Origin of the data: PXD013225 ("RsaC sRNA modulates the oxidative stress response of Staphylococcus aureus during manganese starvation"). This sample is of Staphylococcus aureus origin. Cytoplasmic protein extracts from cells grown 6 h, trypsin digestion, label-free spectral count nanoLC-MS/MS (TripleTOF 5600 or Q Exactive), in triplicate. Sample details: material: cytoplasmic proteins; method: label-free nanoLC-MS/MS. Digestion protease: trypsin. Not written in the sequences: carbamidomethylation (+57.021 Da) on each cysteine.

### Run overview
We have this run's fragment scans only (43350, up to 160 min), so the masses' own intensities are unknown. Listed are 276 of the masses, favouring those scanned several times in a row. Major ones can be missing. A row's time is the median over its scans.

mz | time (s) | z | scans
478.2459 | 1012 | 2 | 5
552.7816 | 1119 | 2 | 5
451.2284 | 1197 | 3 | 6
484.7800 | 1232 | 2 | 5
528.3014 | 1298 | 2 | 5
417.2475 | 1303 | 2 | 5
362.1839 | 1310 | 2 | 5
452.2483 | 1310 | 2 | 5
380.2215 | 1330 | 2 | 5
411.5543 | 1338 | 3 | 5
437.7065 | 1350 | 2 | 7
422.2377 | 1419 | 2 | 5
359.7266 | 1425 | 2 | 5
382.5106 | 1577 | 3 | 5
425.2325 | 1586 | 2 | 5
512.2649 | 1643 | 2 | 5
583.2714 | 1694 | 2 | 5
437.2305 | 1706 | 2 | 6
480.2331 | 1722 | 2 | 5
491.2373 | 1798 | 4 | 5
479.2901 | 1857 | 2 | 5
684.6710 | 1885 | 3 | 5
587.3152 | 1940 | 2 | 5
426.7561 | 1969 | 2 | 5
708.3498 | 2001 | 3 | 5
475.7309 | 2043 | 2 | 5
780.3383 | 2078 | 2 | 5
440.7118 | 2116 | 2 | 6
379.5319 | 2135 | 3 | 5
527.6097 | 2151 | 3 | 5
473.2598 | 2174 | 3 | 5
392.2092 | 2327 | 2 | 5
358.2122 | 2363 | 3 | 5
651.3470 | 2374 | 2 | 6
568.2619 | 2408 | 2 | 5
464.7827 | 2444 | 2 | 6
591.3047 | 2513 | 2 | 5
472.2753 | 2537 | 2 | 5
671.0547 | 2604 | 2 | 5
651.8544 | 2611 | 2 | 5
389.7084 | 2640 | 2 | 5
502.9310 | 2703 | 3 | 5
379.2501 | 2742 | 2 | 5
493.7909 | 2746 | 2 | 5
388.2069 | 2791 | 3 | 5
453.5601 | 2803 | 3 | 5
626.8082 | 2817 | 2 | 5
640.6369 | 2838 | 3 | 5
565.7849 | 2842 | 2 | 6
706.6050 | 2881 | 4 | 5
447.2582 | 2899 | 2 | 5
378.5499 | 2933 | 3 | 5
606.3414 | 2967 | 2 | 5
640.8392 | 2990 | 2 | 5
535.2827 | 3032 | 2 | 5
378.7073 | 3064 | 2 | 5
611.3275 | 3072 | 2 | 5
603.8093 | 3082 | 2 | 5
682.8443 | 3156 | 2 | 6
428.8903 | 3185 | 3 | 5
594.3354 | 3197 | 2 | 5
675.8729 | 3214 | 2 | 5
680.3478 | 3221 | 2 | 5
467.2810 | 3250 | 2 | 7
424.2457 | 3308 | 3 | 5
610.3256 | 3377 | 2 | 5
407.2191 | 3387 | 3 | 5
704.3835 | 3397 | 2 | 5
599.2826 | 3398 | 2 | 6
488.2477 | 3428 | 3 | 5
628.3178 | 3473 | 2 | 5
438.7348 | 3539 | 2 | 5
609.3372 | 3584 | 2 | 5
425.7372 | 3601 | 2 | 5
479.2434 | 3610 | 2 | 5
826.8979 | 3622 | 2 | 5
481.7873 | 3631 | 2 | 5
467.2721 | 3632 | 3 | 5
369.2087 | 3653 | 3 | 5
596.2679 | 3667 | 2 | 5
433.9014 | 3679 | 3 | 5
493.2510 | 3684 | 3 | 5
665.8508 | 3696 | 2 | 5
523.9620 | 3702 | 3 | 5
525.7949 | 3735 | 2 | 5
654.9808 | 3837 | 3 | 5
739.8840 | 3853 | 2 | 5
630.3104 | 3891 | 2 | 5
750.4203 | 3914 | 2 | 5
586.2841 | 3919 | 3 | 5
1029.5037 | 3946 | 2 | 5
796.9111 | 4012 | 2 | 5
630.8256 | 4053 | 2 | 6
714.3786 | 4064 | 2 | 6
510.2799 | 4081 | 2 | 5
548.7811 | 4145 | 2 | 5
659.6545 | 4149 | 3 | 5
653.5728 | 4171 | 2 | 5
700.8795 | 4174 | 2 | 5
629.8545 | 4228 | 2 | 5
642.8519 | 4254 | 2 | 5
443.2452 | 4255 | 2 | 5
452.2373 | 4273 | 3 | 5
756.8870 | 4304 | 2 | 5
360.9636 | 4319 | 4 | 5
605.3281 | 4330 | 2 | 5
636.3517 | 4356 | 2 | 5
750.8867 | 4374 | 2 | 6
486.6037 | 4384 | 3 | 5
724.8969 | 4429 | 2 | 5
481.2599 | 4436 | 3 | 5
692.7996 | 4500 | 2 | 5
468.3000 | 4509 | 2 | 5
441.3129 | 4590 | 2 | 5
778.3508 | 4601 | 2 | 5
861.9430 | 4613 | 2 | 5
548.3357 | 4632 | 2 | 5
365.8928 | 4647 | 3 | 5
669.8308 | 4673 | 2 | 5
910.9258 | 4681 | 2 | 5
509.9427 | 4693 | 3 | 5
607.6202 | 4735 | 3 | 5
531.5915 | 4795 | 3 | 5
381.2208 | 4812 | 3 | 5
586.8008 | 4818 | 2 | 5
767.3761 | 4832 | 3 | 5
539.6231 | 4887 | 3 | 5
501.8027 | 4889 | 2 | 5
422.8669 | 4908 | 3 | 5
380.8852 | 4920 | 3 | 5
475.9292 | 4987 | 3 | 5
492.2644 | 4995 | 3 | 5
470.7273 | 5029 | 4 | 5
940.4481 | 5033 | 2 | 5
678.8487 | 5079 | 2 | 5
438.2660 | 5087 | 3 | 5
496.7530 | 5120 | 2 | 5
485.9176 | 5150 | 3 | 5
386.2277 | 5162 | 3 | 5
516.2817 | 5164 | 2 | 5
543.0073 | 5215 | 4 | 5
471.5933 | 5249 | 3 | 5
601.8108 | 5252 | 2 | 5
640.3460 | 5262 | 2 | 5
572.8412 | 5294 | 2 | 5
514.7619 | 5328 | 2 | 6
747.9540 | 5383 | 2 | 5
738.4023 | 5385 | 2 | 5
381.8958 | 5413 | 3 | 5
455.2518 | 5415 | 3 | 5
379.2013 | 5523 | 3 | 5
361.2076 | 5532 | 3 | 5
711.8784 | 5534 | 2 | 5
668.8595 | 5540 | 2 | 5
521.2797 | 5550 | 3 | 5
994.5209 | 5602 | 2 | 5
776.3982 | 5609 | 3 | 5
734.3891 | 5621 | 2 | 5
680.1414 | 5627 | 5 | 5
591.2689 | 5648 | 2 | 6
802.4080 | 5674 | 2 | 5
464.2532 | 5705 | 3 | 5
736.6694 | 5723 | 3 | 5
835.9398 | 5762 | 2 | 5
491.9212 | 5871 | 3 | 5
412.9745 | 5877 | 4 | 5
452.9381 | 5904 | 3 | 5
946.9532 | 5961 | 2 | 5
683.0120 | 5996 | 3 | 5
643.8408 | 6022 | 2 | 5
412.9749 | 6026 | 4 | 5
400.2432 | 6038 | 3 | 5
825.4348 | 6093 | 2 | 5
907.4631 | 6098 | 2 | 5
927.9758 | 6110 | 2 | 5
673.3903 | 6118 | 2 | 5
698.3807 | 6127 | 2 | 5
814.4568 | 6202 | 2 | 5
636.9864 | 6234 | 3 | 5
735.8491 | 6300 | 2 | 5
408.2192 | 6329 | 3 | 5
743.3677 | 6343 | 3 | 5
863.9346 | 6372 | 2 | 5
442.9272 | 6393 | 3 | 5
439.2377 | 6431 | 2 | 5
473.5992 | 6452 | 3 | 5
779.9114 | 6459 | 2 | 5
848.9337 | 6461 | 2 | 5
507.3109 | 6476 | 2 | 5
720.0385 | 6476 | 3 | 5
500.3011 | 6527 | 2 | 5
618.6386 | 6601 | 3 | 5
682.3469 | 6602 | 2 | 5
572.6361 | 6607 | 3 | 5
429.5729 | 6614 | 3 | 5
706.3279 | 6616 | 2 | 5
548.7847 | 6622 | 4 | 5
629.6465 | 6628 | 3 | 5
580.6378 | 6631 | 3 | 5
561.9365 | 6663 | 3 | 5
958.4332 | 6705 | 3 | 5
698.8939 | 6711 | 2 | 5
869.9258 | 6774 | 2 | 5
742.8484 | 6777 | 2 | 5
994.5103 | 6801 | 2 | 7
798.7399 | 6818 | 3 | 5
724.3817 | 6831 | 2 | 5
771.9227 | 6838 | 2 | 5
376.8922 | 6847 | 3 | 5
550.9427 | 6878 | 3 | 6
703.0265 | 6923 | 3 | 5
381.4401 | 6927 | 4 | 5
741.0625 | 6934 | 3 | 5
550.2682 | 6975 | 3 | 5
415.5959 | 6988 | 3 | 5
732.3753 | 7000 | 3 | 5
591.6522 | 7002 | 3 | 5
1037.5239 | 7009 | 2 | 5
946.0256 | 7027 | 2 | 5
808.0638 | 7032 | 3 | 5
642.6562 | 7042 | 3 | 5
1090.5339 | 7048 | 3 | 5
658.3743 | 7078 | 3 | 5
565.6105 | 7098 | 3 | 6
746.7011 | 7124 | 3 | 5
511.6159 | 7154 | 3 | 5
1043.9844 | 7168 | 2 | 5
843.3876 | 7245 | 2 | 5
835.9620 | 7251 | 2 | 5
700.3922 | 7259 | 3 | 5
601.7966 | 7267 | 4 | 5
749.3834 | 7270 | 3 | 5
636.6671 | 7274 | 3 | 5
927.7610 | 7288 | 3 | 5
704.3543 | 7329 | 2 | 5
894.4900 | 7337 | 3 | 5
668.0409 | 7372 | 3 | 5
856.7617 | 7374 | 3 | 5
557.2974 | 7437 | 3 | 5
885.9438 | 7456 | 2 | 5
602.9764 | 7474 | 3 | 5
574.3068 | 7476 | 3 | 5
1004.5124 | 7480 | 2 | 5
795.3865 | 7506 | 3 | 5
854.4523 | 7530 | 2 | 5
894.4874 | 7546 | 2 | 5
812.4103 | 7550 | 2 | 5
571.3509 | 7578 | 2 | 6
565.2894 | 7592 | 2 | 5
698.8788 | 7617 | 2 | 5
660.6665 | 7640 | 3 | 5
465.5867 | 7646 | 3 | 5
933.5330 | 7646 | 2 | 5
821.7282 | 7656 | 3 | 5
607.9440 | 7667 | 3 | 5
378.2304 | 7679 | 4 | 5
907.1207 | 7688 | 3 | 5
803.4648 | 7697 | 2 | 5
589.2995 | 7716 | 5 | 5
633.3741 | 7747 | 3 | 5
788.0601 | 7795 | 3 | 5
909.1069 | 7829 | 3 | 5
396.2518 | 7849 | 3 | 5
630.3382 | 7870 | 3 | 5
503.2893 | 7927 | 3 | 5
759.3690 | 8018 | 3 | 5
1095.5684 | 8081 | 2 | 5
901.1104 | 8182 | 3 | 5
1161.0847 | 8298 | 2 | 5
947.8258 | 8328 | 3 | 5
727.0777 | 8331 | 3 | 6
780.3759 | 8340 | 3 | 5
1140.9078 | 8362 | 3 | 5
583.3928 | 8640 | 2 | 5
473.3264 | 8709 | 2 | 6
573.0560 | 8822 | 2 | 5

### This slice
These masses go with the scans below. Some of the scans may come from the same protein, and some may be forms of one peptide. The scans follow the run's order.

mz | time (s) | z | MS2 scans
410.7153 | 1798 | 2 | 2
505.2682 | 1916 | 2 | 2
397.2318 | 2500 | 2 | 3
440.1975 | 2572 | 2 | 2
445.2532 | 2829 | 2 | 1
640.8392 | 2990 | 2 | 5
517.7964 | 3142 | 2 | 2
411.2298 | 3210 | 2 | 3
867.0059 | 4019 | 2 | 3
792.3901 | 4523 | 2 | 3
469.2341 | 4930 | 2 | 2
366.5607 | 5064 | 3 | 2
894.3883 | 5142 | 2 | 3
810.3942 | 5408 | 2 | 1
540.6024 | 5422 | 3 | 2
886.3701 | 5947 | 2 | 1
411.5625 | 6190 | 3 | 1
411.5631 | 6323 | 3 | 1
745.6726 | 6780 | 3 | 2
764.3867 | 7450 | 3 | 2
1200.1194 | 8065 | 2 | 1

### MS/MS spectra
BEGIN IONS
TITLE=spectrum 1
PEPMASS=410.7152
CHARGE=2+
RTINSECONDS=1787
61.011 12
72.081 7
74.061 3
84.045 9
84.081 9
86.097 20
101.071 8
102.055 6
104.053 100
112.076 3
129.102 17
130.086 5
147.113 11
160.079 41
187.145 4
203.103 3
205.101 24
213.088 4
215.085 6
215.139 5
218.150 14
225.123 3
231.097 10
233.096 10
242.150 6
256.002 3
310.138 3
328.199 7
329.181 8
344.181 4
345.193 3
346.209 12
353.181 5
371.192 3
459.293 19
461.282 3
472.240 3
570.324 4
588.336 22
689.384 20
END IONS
Fragment assignments:
ion	m/z
y_1	147.113
y_2	218.150
y_3	346.209
y_4	459.293
y_5	588.336
y_6	689.384
y_6++	345.193
b_2	233.096
y_1-H2O	129.102
y_1-NH3	130.086
y_3-H2O	328.199
y_3-NH3	329.181
y_5-H2O	570.324
b_2-H2O	215.085
a_2	205.101
internal TE-CO	203.103
internal TE-H2O	213.088
internal TE	231.097
internal IQ	242.150
internal TEI	344.181
internal EIQ-H2O	353.181
internal EIQ	371.192
internal TEIQ	472.240
immonium T	74.061
immonium E-H2O	84.045
immonium K-NH3	84.081
immonium L/I	86.097
immonium Q	101.071
immonium E	102.055
immonium M	104.053
Assignment: MTEIQAK (0.99)
Protein: UDP-N-acetylenolpyruvoylglucosamine reductase (murB, P61431)

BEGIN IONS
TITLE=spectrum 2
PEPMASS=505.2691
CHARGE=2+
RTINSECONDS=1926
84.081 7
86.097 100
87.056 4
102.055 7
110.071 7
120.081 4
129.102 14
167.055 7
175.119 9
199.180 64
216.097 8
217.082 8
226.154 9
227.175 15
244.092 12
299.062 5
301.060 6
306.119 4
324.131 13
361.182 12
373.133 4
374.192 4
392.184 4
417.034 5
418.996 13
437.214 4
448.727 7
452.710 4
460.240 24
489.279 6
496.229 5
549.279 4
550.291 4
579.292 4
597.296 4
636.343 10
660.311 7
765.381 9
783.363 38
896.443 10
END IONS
Fragment assignments:
ion	m/z
y_4	460.240
y_5	597.296
y_7	783.363
y_7++	392.184
y_8	896.443
y_8++	448.727
b_2	227.175
b_5	550.291
y_2-H2O	217.082
y_5-H2O	579.292
a_2	199.180
internal PK	226.154
internal GEH-H2O	306.119
internal GEH	324.131
internal IGEH	437.214
immonium K-NH3	84.081
immonium L/I	86.097
immonium E	102.055
immonium H	110.071
Assignment: IIGEHPKES (0.99)
Protein: UDP-N-acetylenolpyruvoylglucosamine reductase (murB, P61431)
Likely interfering peptide: NEEFKGER, 2+, precursor 504.74. Ions: y_1 175.119, b_2 244.092, y_3 361.182, b_3 373.133, y_4 489.279, y_5 636.343

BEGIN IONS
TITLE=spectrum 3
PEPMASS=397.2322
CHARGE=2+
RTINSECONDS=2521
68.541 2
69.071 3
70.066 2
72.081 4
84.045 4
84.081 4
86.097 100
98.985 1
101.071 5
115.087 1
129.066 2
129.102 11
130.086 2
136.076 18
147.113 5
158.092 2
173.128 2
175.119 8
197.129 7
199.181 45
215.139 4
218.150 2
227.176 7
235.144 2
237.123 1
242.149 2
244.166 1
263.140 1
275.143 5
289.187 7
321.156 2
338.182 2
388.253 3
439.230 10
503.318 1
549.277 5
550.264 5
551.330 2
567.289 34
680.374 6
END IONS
Compared with scan 2, the neutral mass is about 216.07 Da lighter. Shared peaks include that scan's b_2. Moved by the same mass: scan 2's y_4 to 244.166 (y_2 here), y_7 to 567.289 (y_5 here), y_8 to 680.374 (y_6 here).
Fragment assignments:
ion	m/z
y_1	147.113
y_2	244.166
y_5	567.289
y_6	680.374
b_2	227.176
y_1-H2O	129.102
y_1-NH3	130.086
y_5-H2O	549.277
y_5-NH3	550.264
y_5-H2O++	275.143
a_2	199.181
immonium P	70.066
immonium E-H2O	84.045
immonium K-NH3	84.081
immonium L/I	86.097
Assignment: IIGEHPK (0.90)
Protein: UDP-N-acetylenolpyruvoylglucosamine reductase (murB, P61431)

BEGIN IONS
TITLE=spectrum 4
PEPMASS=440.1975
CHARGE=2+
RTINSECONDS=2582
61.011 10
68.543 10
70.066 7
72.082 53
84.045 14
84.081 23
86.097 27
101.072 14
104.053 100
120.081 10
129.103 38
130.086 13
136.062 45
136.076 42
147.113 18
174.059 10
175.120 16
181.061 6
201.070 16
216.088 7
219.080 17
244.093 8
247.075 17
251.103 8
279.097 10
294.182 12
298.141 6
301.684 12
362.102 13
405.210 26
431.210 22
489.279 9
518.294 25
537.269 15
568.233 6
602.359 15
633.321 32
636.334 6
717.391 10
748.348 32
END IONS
Fragment assignments:
ion	m/z
y_1	175.120
y_3	405.210
y_4	518.294
y_5	633.321
y_6	748.348
b_2	247.075
b_3	362.102
a_2	219.080
immonium E-H2O	84.045
immonium L/I	86.097
immonium M	104.053
Assignment: MDDLTER (0.99)
Protein: UDP-N-acetylenolpyruvoylglucosamine reductase (murB, P61431)

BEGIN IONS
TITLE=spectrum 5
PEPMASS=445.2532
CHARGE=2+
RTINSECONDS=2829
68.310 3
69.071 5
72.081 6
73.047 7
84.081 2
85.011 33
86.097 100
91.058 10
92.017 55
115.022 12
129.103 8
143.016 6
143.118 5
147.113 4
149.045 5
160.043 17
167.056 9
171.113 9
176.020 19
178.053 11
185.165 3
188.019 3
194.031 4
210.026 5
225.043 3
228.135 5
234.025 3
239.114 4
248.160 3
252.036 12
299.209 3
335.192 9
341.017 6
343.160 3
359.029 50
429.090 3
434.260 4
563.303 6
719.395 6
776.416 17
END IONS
Fragment assignments:
ion	m/z
y_1	147.113
y_2	248.160
y_3	335.192
y_4	434.260
y_5	563.303
y_7	719.395
y_8	776.416
b_2	171.113
b_3	228.135
y_1-H2O	129.103
a_2	143.118
internal GGVE	343.160
immonium V	72.081
immonium K-NH3	84.081
immonium L/I	86.097
Assignment: IGGVEVSTK (0.99)
Protein: UDP-N-acetylenolpyruvoylglucosamine reductase (murB, P61431)

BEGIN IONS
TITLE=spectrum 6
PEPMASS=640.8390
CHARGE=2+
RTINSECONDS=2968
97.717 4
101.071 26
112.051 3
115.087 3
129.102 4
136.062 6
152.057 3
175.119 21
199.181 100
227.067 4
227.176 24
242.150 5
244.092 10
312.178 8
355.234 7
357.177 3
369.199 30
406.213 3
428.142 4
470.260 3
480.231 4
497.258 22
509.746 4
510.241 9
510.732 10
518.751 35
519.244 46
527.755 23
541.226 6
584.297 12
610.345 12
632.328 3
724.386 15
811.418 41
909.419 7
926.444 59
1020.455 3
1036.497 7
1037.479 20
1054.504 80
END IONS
Fragment assignments:
ion	m/z
y_1	175.119
y_2	312.178
y_3	369.199
y_4	497.258
y_5	610.345
y_6	724.386
y_7	811.418
y_7++	406.213
y_8	926.444
y_9	1054.504
y_9++	527.755
y_10++	584.297
b_2	227.176
b_3	355.234
b_4	470.260
y_4-NH3	480.231
y_8-NH3	909.419
y_9-H2O	1036.497
y_9-NH3	1037.479
y_9-H2O++	518.751
y_9-NH3++	519.244
a_2	199.181
parent-NH3++	632.328
internal IQ	242.150
internal QD	244.092
internal IQD	357.177
immonium Q	101.071
Assignment: LIQDSNLQGHR (0.99)
Protein: UDP-N-acetylenolpyruvoylglucosamine reductase (murB, P61431)

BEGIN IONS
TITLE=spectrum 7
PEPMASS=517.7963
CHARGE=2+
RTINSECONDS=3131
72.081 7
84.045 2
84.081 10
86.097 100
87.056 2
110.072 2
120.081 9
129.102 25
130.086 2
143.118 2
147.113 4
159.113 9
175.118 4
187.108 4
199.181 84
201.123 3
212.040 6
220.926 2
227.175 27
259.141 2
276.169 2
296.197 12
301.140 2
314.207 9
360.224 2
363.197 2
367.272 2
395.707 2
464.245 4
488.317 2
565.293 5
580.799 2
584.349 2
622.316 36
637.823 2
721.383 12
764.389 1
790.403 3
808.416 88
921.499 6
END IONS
Fragment assignments:
ion	m/z
y_1	175.118
y_2	276.169
y_3	363.197
y_4	464.245
y_5	565.293
y_6	622.316
y_7	721.383
y_8	808.416
y_9	921.499
b_2	227.175
b_3	314.207
y_2-NH3	259.141
y_8-H2O	790.403
y_8-H2O++	395.707
b_3-H2O	296.197
a_2	199.181
internal SV-CO	159.113
internal SV	187.108
internal IS	201.123
immonium V	72.081
immonium L/I	86.097
Assignment: IISVGTTSTR (0.99)
Protein: S-adenosylmethionine:tRNA ribosyltransferase-isomerase (queA, P65950)

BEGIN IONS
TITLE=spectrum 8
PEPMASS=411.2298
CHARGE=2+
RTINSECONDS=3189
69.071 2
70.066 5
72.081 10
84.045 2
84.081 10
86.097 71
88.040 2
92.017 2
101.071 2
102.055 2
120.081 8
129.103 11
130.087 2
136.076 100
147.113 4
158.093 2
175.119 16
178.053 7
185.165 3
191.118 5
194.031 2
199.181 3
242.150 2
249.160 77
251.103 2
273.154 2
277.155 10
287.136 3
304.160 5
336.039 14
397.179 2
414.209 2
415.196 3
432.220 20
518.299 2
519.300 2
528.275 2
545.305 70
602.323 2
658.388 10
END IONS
Fragment assignments:
ion	m/z
y_1	175.119
y_5	545.305
y_5++	273.154
y_6	658.388
b_2	277.155
y_1-NH3	158.093
y_5-NH3	528.275
a_2	249.160
internal GAI	242.150
immonium E-H2O	84.045
immonium L/I	86.097
immonium E	102.055
immonium Y	136.076
Assignment: YIEGAIR (0.80) / something unlisted (0.20)
Protein: Uncharacterized protein (C1PH88), if the peptide is right

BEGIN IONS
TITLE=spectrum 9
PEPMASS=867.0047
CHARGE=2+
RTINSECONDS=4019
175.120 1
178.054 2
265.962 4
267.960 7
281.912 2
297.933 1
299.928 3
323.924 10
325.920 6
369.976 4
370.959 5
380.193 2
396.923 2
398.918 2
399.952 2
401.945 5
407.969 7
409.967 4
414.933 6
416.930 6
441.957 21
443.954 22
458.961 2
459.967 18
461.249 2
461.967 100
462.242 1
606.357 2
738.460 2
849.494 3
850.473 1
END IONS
Fragment assignments:
ion	m/z
y_1	175.120
Assignment: [Acetyl]-MLQDIVYKVLLSIR (0.25) / something unlisted (0.75)
Protein: Uncharacterized protein (EIH03_05055, A0AB37XT10), if the peptide is right

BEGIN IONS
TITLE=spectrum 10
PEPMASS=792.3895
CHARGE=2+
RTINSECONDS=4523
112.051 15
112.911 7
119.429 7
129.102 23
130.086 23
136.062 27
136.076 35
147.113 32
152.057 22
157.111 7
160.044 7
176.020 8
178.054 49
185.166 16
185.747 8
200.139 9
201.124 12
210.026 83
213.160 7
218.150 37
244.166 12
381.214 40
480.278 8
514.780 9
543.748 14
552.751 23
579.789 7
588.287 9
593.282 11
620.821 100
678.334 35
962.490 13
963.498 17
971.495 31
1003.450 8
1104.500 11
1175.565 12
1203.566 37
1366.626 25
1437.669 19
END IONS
Fragment assignments:
ion	m/z
y_1	147.113
y_2	218.150
y_3	381.214
y_4	480.278
y_8++	514.780
y_10++	620.821
y_11++	678.334
b_8	1003.450
b_9	1104.500
b_9++	552.751
b_10	1203.566
b_11	1366.626
b_12	1437.669
y_1-H2O	129.102
y_1-NH3	130.086
y_2-H2O	200.139
b_9-H2O++	543.748
b_10-H2O++	593.282
a_2	201.124
a_10	1175.565
immonium Y	136.076
Assignment: LDDPDRYQTVYAK (0.99)
Protein: S-adenosylmethionine:tRNA ribosyltransferase-isomerase (queA, P65950)

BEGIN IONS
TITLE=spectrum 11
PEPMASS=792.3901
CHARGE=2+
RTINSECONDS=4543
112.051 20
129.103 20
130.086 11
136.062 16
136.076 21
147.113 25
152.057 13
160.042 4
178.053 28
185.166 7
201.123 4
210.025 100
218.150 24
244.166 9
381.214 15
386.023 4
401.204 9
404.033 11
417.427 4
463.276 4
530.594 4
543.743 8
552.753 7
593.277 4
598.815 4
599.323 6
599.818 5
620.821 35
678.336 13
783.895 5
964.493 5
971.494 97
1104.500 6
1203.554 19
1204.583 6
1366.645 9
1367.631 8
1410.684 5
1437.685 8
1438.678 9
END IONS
The same precursor as scan 10 and at about the same time. The peaks in common include that scan's b_9++, b_10, b_11, y_1, y_2, y_3, y_10++ and y_11++.
Fragment assignments:
ion	m/z
y_1	147.113
y_2	218.150
y_3	381.214
y_10++	620.821
y_11++	678.336
b_9	1104.500
b_9++	552.753
b_10	1203.554
b_11	1366.645
y_1-H2O	129.103
y_1-NH3	130.086
b_9-H2O++	543.743
b_10-H2O++	593.277
a_2	201.123
immonium Y	136.076
Assignment: LDDPDRYQTVYAK (0.99)
Protein: S-adenosylmethionine:tRNA ribosyltransferase-isomerase (queA, P65950)

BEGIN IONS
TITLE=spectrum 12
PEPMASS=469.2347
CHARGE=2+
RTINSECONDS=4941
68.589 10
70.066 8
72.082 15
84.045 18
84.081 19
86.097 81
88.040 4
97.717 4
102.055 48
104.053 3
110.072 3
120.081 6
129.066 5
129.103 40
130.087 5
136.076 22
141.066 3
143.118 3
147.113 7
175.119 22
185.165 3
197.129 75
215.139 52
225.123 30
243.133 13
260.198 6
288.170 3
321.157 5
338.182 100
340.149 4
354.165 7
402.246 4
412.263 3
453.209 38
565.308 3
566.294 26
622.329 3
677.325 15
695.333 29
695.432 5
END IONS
Fragment assignments:
ion	m/z
y_1	175.119
y_2	338.182
y_3	453.209
y_4	566.294
y_5	695.333
b_2	243.133
y_2-NH3	321.157
y_5-H2O	677.325
b_2-H2O	225.123
b_3-H2O	354.165
a_1	102.055
a_2	215.139
immonium E-H2O	84.045
immonium L/I	86.097
immonium D	88.040
immonium Y	136.076
Assignment: ELELDYR (0.99)
Protein: UDP-N-acetylenolpyruvoylglucosamine reductase (murB, P61431)

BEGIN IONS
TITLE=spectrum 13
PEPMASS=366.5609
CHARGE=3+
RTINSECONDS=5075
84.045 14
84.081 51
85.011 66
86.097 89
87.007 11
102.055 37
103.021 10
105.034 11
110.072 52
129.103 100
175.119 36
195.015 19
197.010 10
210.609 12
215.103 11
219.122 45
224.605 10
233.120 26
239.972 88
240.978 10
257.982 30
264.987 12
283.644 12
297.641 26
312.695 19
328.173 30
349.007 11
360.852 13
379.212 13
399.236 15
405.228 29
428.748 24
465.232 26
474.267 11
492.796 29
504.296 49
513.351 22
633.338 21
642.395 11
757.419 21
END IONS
Fragment assignments:
ion	m/z
y_1	175.119
y_4	513.351
y_5	642.395
y_6	757.419
y_6++	379.212
y_7++	428.748
y_8++	492.796
y_5-H2O++	312.695
immonium E-H2O	84.045
immonium K-NH3	84.081
immonium L/I	86.097
immonium E	102.055
Assignment: IKVDEPLKR (0.99)
Protein: UDP-N-acetylenolpyruvoylglucosamine reductase (murB, P61431)
Likely interfering peptide: RGNHEVMVR, 3+, precursor 366.53. Ions: b_3 328.173, y_3 405.228, b_4 465.232, y_4 504.296, y_5 633.338

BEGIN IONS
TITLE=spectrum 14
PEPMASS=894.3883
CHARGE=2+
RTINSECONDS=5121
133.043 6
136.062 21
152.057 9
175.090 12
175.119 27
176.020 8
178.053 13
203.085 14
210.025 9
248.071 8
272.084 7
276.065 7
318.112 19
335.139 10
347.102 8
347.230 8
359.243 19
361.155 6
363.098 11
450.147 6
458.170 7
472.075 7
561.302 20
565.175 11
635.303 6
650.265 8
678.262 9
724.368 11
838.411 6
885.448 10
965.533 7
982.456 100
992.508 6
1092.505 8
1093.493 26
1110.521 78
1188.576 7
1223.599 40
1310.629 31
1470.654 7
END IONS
Fragment assignments:
ion	m/z
y_1	175.119
y_3	359.243
y_5	561.302
y_6	724.368
y_7	838.411
y_9	982.456
y_10	1110.521
y_11	1223.599
y_12	1310.629
y_13	1470.654
b_2	203.085
b_3	318.112
b_5	565.175
b_6	678.262
y_10-H2O	1092.505
y_10-NH3	1093.493
a_2	175.090
a_6	650.265
internal CS	248.071
internal DC	276.065
internal ADC	347.102
internal CSL	361.155
internal DCS	363.098
immonium C(cam)	133.043
Assignment: MADCSLQSGNYSDAIR (0.99)
Protein: TPR-repeat-containing protein, putative component of Menaquinone-cytochrome C reductase (NCTC8317_01366, A0AB74Q0Z9)

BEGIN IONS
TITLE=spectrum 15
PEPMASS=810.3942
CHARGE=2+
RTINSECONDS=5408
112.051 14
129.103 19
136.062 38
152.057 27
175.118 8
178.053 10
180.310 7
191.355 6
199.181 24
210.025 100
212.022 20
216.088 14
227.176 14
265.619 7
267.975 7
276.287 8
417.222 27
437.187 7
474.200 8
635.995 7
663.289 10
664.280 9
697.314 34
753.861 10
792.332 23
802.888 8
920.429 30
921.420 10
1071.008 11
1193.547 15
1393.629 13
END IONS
Fragment assignments:
ion	m/z
y_1	175.118
y_4	417.222
y_6	663.289
y_7	792.332
y_8	920.429
y_10	1193.547
y_12	1393.629
y_12++	697.314
y_13++	753.861
b_2	227.176
a_2	199.181
internal IAEC	474.200
Assignment: IIAECIKEMDQGGR (0.99)
Protein: S-adenosylmethionine:tRNA ribosyltransferase-isomerase (queA, P65950)

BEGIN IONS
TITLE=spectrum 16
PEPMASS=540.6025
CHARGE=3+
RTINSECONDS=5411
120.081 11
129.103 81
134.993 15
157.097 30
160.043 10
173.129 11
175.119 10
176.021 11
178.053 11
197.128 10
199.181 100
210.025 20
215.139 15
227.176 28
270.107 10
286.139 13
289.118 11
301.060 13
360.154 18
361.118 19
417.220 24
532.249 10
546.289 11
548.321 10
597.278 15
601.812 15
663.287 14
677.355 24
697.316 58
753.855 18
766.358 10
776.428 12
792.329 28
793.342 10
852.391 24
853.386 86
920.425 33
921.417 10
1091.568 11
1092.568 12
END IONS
The same neutral mass as scan 15, in a different charge state and at about the same time. Shared peaks include scan 15's b_2, y_1, y_4, y_6, y_7, y_8, y_12++ and y_13++.
Fragment assignments:
ion	m/z
y_1	175.119
y_4	417.220
y_5	532.249
y_6	663.287
y_7	792.329
y_8	920.425
y_10++	597.278
y_12++	697.316
y_13++	753.855
b_2	227.176
a_2	199.181
internal AEC	361.118
Assignment: IIAECIKEMDQGGR (0.99)
Protein: S-adenosylmethionine:tRNA ribosyltransferase-isomerase (queA, P65950)
Likely interfering peptide: GVEIQSDLVEASKSR, 3+, precursor 539.95. Ions: b_2 157.097, b_3 286.139, y_6 677.355, y_7 776.428, y_10 1091.568

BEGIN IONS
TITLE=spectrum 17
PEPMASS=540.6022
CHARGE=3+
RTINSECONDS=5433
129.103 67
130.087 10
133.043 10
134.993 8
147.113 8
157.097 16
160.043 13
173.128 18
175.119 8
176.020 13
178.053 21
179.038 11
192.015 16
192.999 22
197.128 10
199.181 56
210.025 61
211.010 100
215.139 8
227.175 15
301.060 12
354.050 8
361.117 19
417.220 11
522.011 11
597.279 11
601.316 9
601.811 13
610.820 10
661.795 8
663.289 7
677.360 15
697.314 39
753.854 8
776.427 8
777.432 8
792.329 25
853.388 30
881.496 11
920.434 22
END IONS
The same precursor as scan 16 and at about the same time. The peaks in common include scan 16's y_1, y_4, y_6, y_7, y_8, y_10++, y_12++ and y_13++.
Fragment assignments:
ion	m/z
y_1	175.119
y_4	417.220
y_6	663.289
y_7	792.329
y_8	920.434
y_10++	597.279
y_11++	661.795
y_12++	697.314
y_13++	753.854
b_2	227.175
a_2	199.181
internal AEC	361.117
immonium C(cam)	133.043
Assignment: IIAECIKEMDQGGR (0.99)
Protein: S-adenosylmethionine:tRNA ribosyltransferase-isomerase (queA, P65950)

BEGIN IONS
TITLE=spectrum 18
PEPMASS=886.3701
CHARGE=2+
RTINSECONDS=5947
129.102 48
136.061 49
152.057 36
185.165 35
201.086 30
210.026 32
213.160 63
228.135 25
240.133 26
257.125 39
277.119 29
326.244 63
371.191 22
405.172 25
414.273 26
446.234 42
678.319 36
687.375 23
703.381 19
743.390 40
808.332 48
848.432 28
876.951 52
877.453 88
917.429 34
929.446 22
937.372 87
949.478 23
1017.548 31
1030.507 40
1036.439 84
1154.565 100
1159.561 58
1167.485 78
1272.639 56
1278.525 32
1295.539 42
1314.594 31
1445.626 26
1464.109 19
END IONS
Fragment assignments:
ion	m/z
y_7	808.332
y_8	937.372
y_9	1036.439
y_10	1167.485
y_11	1295.539
b_2	201.086
y_1-H2O	129.102
y_11-NH3	1278.525
Assignment: EAFEQMVEDQSSEDK (0.90)
Protein: PTS alpha-glucoside transporter subunit IIBC (AS572_10370, A0AAP8CP30)

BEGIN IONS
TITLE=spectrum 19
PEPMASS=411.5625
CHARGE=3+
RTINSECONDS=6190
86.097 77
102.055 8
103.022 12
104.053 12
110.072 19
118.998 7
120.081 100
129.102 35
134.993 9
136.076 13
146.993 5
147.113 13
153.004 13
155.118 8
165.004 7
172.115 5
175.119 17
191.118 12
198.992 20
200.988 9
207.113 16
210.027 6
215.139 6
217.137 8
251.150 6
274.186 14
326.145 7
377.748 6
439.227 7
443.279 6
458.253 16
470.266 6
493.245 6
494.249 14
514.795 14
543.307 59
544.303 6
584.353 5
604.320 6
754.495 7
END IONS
Fragment assignments:
ion	m/z
y_1	175.119
y_2	274.186
y_7++	458.253
y_8++	514.795
y_9++	543.307
immonium L/I	86.097
immonium E	102.055
immonium F	120.081
Assignment: FGIELNREVR (0.98)
Protein: UDP-N-acetylenolpyruvoylglucosamine reductase (murB, P61431)

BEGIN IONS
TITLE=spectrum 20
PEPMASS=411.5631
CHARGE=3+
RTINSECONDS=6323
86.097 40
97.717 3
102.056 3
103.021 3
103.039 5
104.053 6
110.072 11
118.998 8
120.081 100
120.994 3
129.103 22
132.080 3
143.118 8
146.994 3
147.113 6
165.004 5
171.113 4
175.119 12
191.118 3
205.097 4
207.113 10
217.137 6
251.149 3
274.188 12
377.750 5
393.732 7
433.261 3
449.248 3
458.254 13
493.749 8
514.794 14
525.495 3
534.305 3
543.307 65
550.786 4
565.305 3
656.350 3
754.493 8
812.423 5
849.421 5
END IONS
The same precursor as scan 19, but 2 min later. The peaks in common include scan 19's y_1, y_2, y_7++, y_8++ and y_9++.
Fragment assignments:
ion	m/z
y_1	175.119
y_2	274.188
y_6++	393.732
y_7++	458.254
y_8++	514.794
y_9++	543.307
b_2	205.097
y_7-H2O++	449.248
y_9-H2O++	534.305
internal GI-CO	143.118
internal GI	171.113
immonium L/I	86.097
immonium E	102.056
immonium F	120.081
Assignment: FGIELNREVR (0.98)
Protein: UDP-N-acetylenolpyruvoylglucosamine reductase (murB, P61431)

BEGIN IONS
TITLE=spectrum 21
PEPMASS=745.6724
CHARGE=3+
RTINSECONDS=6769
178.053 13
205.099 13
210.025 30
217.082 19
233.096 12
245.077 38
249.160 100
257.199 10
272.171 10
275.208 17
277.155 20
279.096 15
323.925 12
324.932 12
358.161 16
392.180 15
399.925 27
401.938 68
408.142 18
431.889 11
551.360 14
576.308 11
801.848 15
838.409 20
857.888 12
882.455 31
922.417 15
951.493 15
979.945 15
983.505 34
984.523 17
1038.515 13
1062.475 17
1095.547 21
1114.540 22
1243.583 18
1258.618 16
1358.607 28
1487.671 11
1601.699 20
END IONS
Fragment assignments:
ion	m/z
y_2	275.208
y_4	551.360
y_7	882.455
y_8	983.505
y_9	1114.540
y_10	1243.583
y_11	1358.607
y_12	1487.671
y_13	1601.699
y_14++	857.888
y_15++	922.417
y_16++	979.945
b_2	277.155
b_3	392.180
y_2-H2O	257.199
a_2	249.160
internal MT-CO	205.099
internal SE	217.082
internal MT	233.096
internal DE	245.077
internal YD	279.096
internal DEI	358.161
internal YDE	408.142
Assignment: LYDEINEDEMTSEDYLKK (0.99)
Protein: TPR-repeat-containing protein, putative component of Menaquinone-cytochrome C reductase (NCTC8317_01366, A0AB74Q0Z9)

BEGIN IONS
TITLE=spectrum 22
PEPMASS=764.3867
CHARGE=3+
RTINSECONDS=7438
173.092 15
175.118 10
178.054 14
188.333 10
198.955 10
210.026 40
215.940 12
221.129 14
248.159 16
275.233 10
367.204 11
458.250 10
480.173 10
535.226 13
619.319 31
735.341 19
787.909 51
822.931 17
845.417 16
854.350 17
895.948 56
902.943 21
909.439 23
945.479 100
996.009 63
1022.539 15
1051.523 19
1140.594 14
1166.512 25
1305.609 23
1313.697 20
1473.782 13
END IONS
Fragment assignments:
ion	m/z
y_1	175.118
y_6	854.350
y_11	1305.609
y_13++	787.909
y_14++	845.417
y_15++	895.948
y_16++	945.479
y_17++	996.009
b_2	173.092
y_18-NH3++	1051.523
Assignment: TAQTVTDLRPAGIIFCENER (0.90)
Protein: Membrane-bound serine protease (BN1321_260212, W8U5J3)

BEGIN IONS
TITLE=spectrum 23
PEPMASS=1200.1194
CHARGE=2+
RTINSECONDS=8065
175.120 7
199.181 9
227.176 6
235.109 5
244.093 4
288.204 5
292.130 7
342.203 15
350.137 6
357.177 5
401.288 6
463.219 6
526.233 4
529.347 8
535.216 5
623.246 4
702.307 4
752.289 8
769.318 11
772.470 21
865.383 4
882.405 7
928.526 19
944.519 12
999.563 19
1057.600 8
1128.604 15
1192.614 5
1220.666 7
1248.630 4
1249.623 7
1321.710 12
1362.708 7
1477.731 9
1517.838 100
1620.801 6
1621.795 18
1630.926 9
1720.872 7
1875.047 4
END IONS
Fragment assignments:
ion	m/z
y_1	175.120
y_2	288.204
y_3	401.288
y_7	772.470
y_9	944.519
y_10	1057.600
y_11	1220.666
y_12	1321.710
y_14	1517.838
y_15	1630.926
b_2	235.109
b_4	526.233
b_6	769.318
b_7	882.405
b_5-NH3	623.246
b_6-NH3	752.289
b_7-NH3	865.383
internal II-CO	199.181
internal II	227.176
internal NE	244.093
internal YQ	292.130
internal NEI	357.177
internal YQNE	535.216
Assignment: YAYQNEIPVTYLGN[Deamidated]GSNIIIR (0.98)
Protein: UDP-N-acetylenolpyruvoylglucosamine reductase (murB, P61431)

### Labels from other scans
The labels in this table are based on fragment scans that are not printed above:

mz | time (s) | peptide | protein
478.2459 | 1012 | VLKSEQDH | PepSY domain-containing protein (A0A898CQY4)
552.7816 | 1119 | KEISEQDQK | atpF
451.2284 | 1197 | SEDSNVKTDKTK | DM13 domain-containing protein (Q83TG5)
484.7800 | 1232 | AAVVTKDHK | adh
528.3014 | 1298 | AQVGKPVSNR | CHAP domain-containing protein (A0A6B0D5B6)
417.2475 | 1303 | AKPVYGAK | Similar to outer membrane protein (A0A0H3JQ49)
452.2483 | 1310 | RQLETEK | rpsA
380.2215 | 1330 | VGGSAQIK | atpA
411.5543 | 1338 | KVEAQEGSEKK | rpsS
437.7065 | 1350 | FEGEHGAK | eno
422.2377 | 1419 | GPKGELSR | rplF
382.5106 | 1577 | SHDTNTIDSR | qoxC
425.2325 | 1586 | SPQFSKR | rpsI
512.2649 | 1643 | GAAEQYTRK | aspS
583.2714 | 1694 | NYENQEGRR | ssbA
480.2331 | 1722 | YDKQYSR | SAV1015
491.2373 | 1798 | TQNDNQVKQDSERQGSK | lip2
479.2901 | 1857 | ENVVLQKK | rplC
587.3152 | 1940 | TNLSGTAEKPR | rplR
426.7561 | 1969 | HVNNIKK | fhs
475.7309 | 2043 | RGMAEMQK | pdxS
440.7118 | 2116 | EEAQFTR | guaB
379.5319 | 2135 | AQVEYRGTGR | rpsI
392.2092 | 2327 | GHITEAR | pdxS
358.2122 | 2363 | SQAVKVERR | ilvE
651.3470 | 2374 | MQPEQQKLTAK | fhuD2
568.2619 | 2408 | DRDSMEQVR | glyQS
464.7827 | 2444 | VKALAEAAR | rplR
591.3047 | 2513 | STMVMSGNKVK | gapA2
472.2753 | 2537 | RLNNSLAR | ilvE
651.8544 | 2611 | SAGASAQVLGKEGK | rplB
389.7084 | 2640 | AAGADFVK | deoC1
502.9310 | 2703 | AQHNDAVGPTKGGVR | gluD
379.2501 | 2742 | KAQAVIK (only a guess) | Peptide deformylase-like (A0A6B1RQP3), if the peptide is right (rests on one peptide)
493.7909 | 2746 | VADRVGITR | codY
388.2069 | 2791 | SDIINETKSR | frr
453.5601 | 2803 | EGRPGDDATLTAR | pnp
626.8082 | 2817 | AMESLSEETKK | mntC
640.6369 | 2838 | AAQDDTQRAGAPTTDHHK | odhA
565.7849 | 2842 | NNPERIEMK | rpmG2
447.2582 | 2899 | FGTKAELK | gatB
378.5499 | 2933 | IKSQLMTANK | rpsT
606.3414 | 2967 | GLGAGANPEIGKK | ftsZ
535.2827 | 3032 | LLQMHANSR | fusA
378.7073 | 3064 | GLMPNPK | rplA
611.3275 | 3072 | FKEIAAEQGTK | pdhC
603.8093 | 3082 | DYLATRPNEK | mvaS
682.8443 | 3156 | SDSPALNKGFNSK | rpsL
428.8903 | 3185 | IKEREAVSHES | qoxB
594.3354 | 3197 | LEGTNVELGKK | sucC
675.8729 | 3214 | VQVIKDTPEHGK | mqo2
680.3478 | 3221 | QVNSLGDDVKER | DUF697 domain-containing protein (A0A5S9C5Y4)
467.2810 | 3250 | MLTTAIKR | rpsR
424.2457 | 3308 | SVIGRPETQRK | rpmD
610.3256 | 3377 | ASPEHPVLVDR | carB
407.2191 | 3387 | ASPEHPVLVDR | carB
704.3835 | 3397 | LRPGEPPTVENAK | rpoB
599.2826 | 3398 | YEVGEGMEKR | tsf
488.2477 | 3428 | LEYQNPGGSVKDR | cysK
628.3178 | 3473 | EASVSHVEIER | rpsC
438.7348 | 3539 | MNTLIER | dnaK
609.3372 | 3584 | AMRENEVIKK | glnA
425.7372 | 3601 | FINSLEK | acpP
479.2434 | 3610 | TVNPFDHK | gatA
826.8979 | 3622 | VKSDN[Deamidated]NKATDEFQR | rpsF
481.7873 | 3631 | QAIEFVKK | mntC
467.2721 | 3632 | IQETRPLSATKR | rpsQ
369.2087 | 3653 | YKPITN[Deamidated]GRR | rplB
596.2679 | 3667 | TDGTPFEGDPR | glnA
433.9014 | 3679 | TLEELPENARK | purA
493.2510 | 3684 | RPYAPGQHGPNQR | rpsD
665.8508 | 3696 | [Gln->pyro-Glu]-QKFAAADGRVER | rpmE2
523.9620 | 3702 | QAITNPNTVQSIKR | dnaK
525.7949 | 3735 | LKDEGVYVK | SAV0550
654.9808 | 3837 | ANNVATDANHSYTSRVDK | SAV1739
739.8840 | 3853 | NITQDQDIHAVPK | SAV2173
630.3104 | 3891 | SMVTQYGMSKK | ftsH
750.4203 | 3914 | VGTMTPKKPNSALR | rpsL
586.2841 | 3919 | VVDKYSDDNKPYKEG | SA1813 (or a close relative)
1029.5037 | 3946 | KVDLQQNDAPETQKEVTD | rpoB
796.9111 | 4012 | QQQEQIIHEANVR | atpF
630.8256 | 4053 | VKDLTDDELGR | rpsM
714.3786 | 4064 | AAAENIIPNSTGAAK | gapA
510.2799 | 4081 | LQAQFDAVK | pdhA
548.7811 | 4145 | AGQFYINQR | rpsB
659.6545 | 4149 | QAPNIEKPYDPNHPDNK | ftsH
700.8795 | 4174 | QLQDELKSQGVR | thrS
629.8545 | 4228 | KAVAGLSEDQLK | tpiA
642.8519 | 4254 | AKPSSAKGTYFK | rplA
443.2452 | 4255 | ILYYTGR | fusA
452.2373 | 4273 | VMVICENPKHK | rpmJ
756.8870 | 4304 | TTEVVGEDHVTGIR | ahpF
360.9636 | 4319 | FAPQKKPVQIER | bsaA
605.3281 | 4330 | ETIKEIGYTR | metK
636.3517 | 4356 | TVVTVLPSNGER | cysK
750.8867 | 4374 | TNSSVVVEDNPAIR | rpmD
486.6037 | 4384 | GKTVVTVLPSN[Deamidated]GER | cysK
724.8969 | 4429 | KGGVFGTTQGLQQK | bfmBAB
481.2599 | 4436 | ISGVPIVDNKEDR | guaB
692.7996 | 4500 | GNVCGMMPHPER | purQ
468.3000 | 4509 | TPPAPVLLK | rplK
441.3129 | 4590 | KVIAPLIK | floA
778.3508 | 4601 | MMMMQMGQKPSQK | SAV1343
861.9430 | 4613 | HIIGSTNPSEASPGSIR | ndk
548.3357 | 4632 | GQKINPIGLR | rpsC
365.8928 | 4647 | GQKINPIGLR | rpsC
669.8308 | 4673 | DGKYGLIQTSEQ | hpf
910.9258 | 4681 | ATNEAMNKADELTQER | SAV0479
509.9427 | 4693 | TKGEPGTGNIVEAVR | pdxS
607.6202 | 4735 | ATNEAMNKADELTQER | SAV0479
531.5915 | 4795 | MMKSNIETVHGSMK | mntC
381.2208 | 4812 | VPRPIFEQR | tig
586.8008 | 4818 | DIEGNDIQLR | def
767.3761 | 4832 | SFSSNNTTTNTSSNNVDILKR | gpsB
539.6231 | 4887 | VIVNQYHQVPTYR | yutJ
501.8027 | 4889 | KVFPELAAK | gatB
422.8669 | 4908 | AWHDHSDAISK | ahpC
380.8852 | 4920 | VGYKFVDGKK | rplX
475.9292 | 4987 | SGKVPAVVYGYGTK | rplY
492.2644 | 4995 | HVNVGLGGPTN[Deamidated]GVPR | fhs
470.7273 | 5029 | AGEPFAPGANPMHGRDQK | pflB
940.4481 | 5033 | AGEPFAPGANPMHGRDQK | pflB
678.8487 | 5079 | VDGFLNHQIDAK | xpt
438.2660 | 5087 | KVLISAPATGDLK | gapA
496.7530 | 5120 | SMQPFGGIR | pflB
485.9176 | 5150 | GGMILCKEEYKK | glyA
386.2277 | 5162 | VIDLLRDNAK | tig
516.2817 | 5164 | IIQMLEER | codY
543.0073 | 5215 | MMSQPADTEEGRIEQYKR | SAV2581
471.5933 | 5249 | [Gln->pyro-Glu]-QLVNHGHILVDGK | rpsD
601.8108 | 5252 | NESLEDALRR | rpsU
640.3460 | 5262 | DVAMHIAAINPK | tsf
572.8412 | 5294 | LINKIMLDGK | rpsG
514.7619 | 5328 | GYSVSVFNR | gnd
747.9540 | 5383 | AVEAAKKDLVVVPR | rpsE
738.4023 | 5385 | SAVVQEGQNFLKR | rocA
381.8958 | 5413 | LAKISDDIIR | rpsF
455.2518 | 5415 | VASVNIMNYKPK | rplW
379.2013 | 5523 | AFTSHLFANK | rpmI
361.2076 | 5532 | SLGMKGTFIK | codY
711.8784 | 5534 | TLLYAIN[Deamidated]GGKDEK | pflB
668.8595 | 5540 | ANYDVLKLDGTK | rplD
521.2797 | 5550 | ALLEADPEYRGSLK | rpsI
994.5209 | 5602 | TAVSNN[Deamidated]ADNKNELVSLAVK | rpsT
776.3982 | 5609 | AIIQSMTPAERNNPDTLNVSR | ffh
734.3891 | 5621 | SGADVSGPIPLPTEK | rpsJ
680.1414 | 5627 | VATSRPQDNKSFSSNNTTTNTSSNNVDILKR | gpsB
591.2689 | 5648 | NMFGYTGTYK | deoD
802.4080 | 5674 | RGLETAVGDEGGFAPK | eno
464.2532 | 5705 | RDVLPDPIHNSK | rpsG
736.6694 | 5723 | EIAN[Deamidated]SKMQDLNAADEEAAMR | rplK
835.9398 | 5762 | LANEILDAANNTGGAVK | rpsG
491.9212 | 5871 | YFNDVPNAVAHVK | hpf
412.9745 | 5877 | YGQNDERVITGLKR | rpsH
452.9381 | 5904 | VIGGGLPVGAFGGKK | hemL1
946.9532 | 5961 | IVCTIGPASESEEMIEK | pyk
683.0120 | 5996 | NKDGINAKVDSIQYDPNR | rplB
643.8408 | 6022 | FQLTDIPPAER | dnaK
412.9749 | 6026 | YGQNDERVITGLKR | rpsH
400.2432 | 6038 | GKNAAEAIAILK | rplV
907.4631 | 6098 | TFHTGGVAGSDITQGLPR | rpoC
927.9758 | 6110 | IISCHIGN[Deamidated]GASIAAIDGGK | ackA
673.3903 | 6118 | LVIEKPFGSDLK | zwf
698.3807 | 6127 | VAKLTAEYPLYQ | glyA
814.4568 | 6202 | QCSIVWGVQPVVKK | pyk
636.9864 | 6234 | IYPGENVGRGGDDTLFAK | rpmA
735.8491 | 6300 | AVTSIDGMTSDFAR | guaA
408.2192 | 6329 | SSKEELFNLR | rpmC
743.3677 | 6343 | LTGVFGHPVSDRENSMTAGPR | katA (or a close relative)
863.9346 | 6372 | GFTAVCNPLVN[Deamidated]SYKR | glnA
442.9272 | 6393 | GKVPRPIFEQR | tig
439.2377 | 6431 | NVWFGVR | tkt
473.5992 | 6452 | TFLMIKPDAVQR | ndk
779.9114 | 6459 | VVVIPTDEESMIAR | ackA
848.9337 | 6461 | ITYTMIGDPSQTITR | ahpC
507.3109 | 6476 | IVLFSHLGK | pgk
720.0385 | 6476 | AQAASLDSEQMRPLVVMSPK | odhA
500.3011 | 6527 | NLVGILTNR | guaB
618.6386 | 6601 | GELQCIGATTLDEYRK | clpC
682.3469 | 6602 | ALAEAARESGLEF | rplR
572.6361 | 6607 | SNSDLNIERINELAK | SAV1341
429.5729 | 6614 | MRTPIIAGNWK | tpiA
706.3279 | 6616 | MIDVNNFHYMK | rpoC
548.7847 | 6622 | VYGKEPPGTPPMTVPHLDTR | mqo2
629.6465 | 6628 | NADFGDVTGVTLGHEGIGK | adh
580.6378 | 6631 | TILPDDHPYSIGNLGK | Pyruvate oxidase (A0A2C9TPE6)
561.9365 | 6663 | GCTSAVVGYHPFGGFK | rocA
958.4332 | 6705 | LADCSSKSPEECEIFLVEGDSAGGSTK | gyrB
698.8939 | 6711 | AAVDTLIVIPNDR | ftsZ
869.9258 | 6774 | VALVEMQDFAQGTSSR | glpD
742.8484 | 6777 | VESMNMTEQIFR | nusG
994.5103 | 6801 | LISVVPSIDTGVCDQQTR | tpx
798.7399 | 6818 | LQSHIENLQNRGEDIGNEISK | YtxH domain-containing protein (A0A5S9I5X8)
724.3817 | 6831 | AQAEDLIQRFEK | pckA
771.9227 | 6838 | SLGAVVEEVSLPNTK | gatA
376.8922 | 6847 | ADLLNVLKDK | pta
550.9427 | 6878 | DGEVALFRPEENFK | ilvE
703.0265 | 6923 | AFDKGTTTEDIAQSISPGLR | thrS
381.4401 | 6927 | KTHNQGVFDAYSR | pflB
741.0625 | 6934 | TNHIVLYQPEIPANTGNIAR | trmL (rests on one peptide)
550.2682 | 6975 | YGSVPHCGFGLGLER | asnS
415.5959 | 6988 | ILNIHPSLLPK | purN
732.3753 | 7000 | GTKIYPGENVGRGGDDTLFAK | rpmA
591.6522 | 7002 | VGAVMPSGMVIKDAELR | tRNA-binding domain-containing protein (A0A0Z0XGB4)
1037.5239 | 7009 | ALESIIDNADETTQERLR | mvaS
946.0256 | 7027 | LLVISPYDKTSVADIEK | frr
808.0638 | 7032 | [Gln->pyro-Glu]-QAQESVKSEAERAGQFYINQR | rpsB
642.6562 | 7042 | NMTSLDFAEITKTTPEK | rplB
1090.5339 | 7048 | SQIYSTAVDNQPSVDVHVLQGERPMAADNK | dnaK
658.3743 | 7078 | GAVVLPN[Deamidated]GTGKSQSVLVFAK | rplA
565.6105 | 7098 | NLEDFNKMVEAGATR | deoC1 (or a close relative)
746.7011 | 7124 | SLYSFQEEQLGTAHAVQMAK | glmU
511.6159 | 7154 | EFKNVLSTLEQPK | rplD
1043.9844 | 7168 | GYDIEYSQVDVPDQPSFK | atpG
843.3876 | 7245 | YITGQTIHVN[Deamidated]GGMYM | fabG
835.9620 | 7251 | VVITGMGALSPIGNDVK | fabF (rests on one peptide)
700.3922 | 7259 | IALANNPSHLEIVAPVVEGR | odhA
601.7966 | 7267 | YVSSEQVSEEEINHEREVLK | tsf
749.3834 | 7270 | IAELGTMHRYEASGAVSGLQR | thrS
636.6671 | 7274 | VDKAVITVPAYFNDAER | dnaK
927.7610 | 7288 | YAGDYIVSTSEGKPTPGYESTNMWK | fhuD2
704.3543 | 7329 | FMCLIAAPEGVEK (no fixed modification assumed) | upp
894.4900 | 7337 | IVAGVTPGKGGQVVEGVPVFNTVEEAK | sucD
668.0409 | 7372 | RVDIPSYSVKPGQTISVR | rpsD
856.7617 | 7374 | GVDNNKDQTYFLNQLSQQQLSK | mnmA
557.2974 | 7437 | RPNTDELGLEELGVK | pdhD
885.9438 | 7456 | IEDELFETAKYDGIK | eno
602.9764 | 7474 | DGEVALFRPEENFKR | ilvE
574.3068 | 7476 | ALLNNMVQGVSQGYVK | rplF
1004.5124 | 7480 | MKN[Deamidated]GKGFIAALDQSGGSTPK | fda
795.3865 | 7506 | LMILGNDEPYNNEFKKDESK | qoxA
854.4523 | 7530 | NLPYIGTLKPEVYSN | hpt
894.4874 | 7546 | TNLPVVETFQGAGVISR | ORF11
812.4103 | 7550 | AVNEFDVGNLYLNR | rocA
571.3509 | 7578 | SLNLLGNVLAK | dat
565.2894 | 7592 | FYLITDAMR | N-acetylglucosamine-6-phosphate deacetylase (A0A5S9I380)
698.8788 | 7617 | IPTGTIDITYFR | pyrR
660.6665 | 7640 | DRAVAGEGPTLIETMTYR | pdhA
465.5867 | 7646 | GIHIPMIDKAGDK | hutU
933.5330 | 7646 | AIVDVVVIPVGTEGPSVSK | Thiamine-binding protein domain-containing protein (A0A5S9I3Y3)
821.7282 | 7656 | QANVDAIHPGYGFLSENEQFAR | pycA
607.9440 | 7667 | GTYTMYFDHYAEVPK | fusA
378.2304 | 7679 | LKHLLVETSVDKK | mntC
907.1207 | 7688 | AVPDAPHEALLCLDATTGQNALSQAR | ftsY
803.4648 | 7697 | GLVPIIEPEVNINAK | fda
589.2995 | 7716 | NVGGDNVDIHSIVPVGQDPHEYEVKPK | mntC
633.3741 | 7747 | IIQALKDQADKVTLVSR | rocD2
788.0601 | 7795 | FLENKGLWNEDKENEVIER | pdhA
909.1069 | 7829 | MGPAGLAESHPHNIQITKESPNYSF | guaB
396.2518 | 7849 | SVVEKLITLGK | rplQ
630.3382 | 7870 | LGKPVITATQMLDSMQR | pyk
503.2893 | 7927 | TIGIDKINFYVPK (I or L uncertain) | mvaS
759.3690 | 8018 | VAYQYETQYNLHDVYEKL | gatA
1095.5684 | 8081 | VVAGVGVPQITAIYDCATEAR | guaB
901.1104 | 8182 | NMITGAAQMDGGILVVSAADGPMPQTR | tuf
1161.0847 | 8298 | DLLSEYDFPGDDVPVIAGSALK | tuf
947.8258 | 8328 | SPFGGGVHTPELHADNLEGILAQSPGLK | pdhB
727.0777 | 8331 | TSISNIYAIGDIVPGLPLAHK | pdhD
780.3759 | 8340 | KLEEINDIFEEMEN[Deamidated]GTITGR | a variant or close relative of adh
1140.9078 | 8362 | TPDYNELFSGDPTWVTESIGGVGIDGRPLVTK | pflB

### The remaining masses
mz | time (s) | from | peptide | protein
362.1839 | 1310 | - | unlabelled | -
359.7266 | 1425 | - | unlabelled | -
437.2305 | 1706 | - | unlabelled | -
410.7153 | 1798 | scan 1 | MTEIQAK | murB
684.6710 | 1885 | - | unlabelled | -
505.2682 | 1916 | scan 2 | IIGEHPKES | murB
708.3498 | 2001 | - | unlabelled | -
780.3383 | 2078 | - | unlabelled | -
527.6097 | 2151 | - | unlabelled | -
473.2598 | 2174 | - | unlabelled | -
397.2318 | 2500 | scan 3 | IIGEHPK | murB
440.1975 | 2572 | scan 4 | MDDLTER | murB
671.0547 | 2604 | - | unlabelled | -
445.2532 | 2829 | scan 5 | IGGVEVSTK | murB
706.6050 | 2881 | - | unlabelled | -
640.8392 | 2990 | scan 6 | LIQDSNLQGHR | murB
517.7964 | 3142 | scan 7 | IISVGTTSTR | queA
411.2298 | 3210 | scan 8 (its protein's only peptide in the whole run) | YIEGAIR (uncertain) | Uncharacterized protein (C1PH88), if the peptide is right (rests on one peptide)
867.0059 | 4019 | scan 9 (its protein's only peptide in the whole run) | [Acetyl]-MLQDIVYKVLLSIR (only a guess) | Uncharacterized protein (A0AB37XT10), if the peptide is right (rests on one peptide)
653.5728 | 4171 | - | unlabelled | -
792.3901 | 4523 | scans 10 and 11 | LDDPDRYQTVYAK | queA
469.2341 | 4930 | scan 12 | ELELDYR | murB
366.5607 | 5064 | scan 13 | IKVDEPLKR | murB
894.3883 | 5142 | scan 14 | MADCSLQSGNYSDAIR | TPR-repeat-containing protein, putative component of Menaquinone-cytochrome C reductase (A0AB74Q0Z9)
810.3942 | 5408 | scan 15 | IIAECIKEMDQGGR | queA
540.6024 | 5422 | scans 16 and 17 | IIAECIKEMDQGGR | queA
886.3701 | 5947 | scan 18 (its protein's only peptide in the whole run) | EAFEQMVEDQSSEDK | PTS alpha-glucoside transporter subunit IIBC (A0AAP8CP30) (rests on one peptide)
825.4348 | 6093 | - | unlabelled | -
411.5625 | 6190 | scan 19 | FGIELNREVR | murB
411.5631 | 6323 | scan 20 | FGIELNREVR | murB
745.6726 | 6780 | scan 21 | LYDEINEDEMTSEDYLKK | TPR-repeat-containing protein, putative component of Menaquinone-cytochrome C reductase (A0AB74Q0Z9)
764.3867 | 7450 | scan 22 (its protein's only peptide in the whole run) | TAQTVTDLRPAGIIFCENER | Membrane-bound serine protease (W8U5J3) (rests on one peptide)
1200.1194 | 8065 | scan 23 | YAYQNEIPVTYLGN[Deamidated]GSNIIIR | murB
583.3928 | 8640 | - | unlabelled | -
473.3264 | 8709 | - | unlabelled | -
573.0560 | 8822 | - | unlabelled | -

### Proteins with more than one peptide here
- Scans 1, 2, 3, 4, 5, 6, 12, 13, 19, 20 and 23: 10 peptides of UDP-N-acetylenolpyruvoylglucosamine reductase (murB, P61431). These scans cover residues 19-27, 55-75, 170-176, 199-212, 239-258 and 289-307 of its 307 residues.
- Scans 7, 10, 11, 15, 16 and 17: 3 peptides of S-adenosylmethionine:tRNA ribosyltransferase-isomerase (queA, P65950). These scans cover residues 115-128, 158-170 and 249-258 of its 341 residues.
- Scans 14 and 21: 2 peptides of TPR-repeat-containing protein, putative component of Menaquinone-cytochrome C reductase (NCTC8317_01366, A0AB74Q0Z9). These scans cover residues 173-206 of its 414 residues.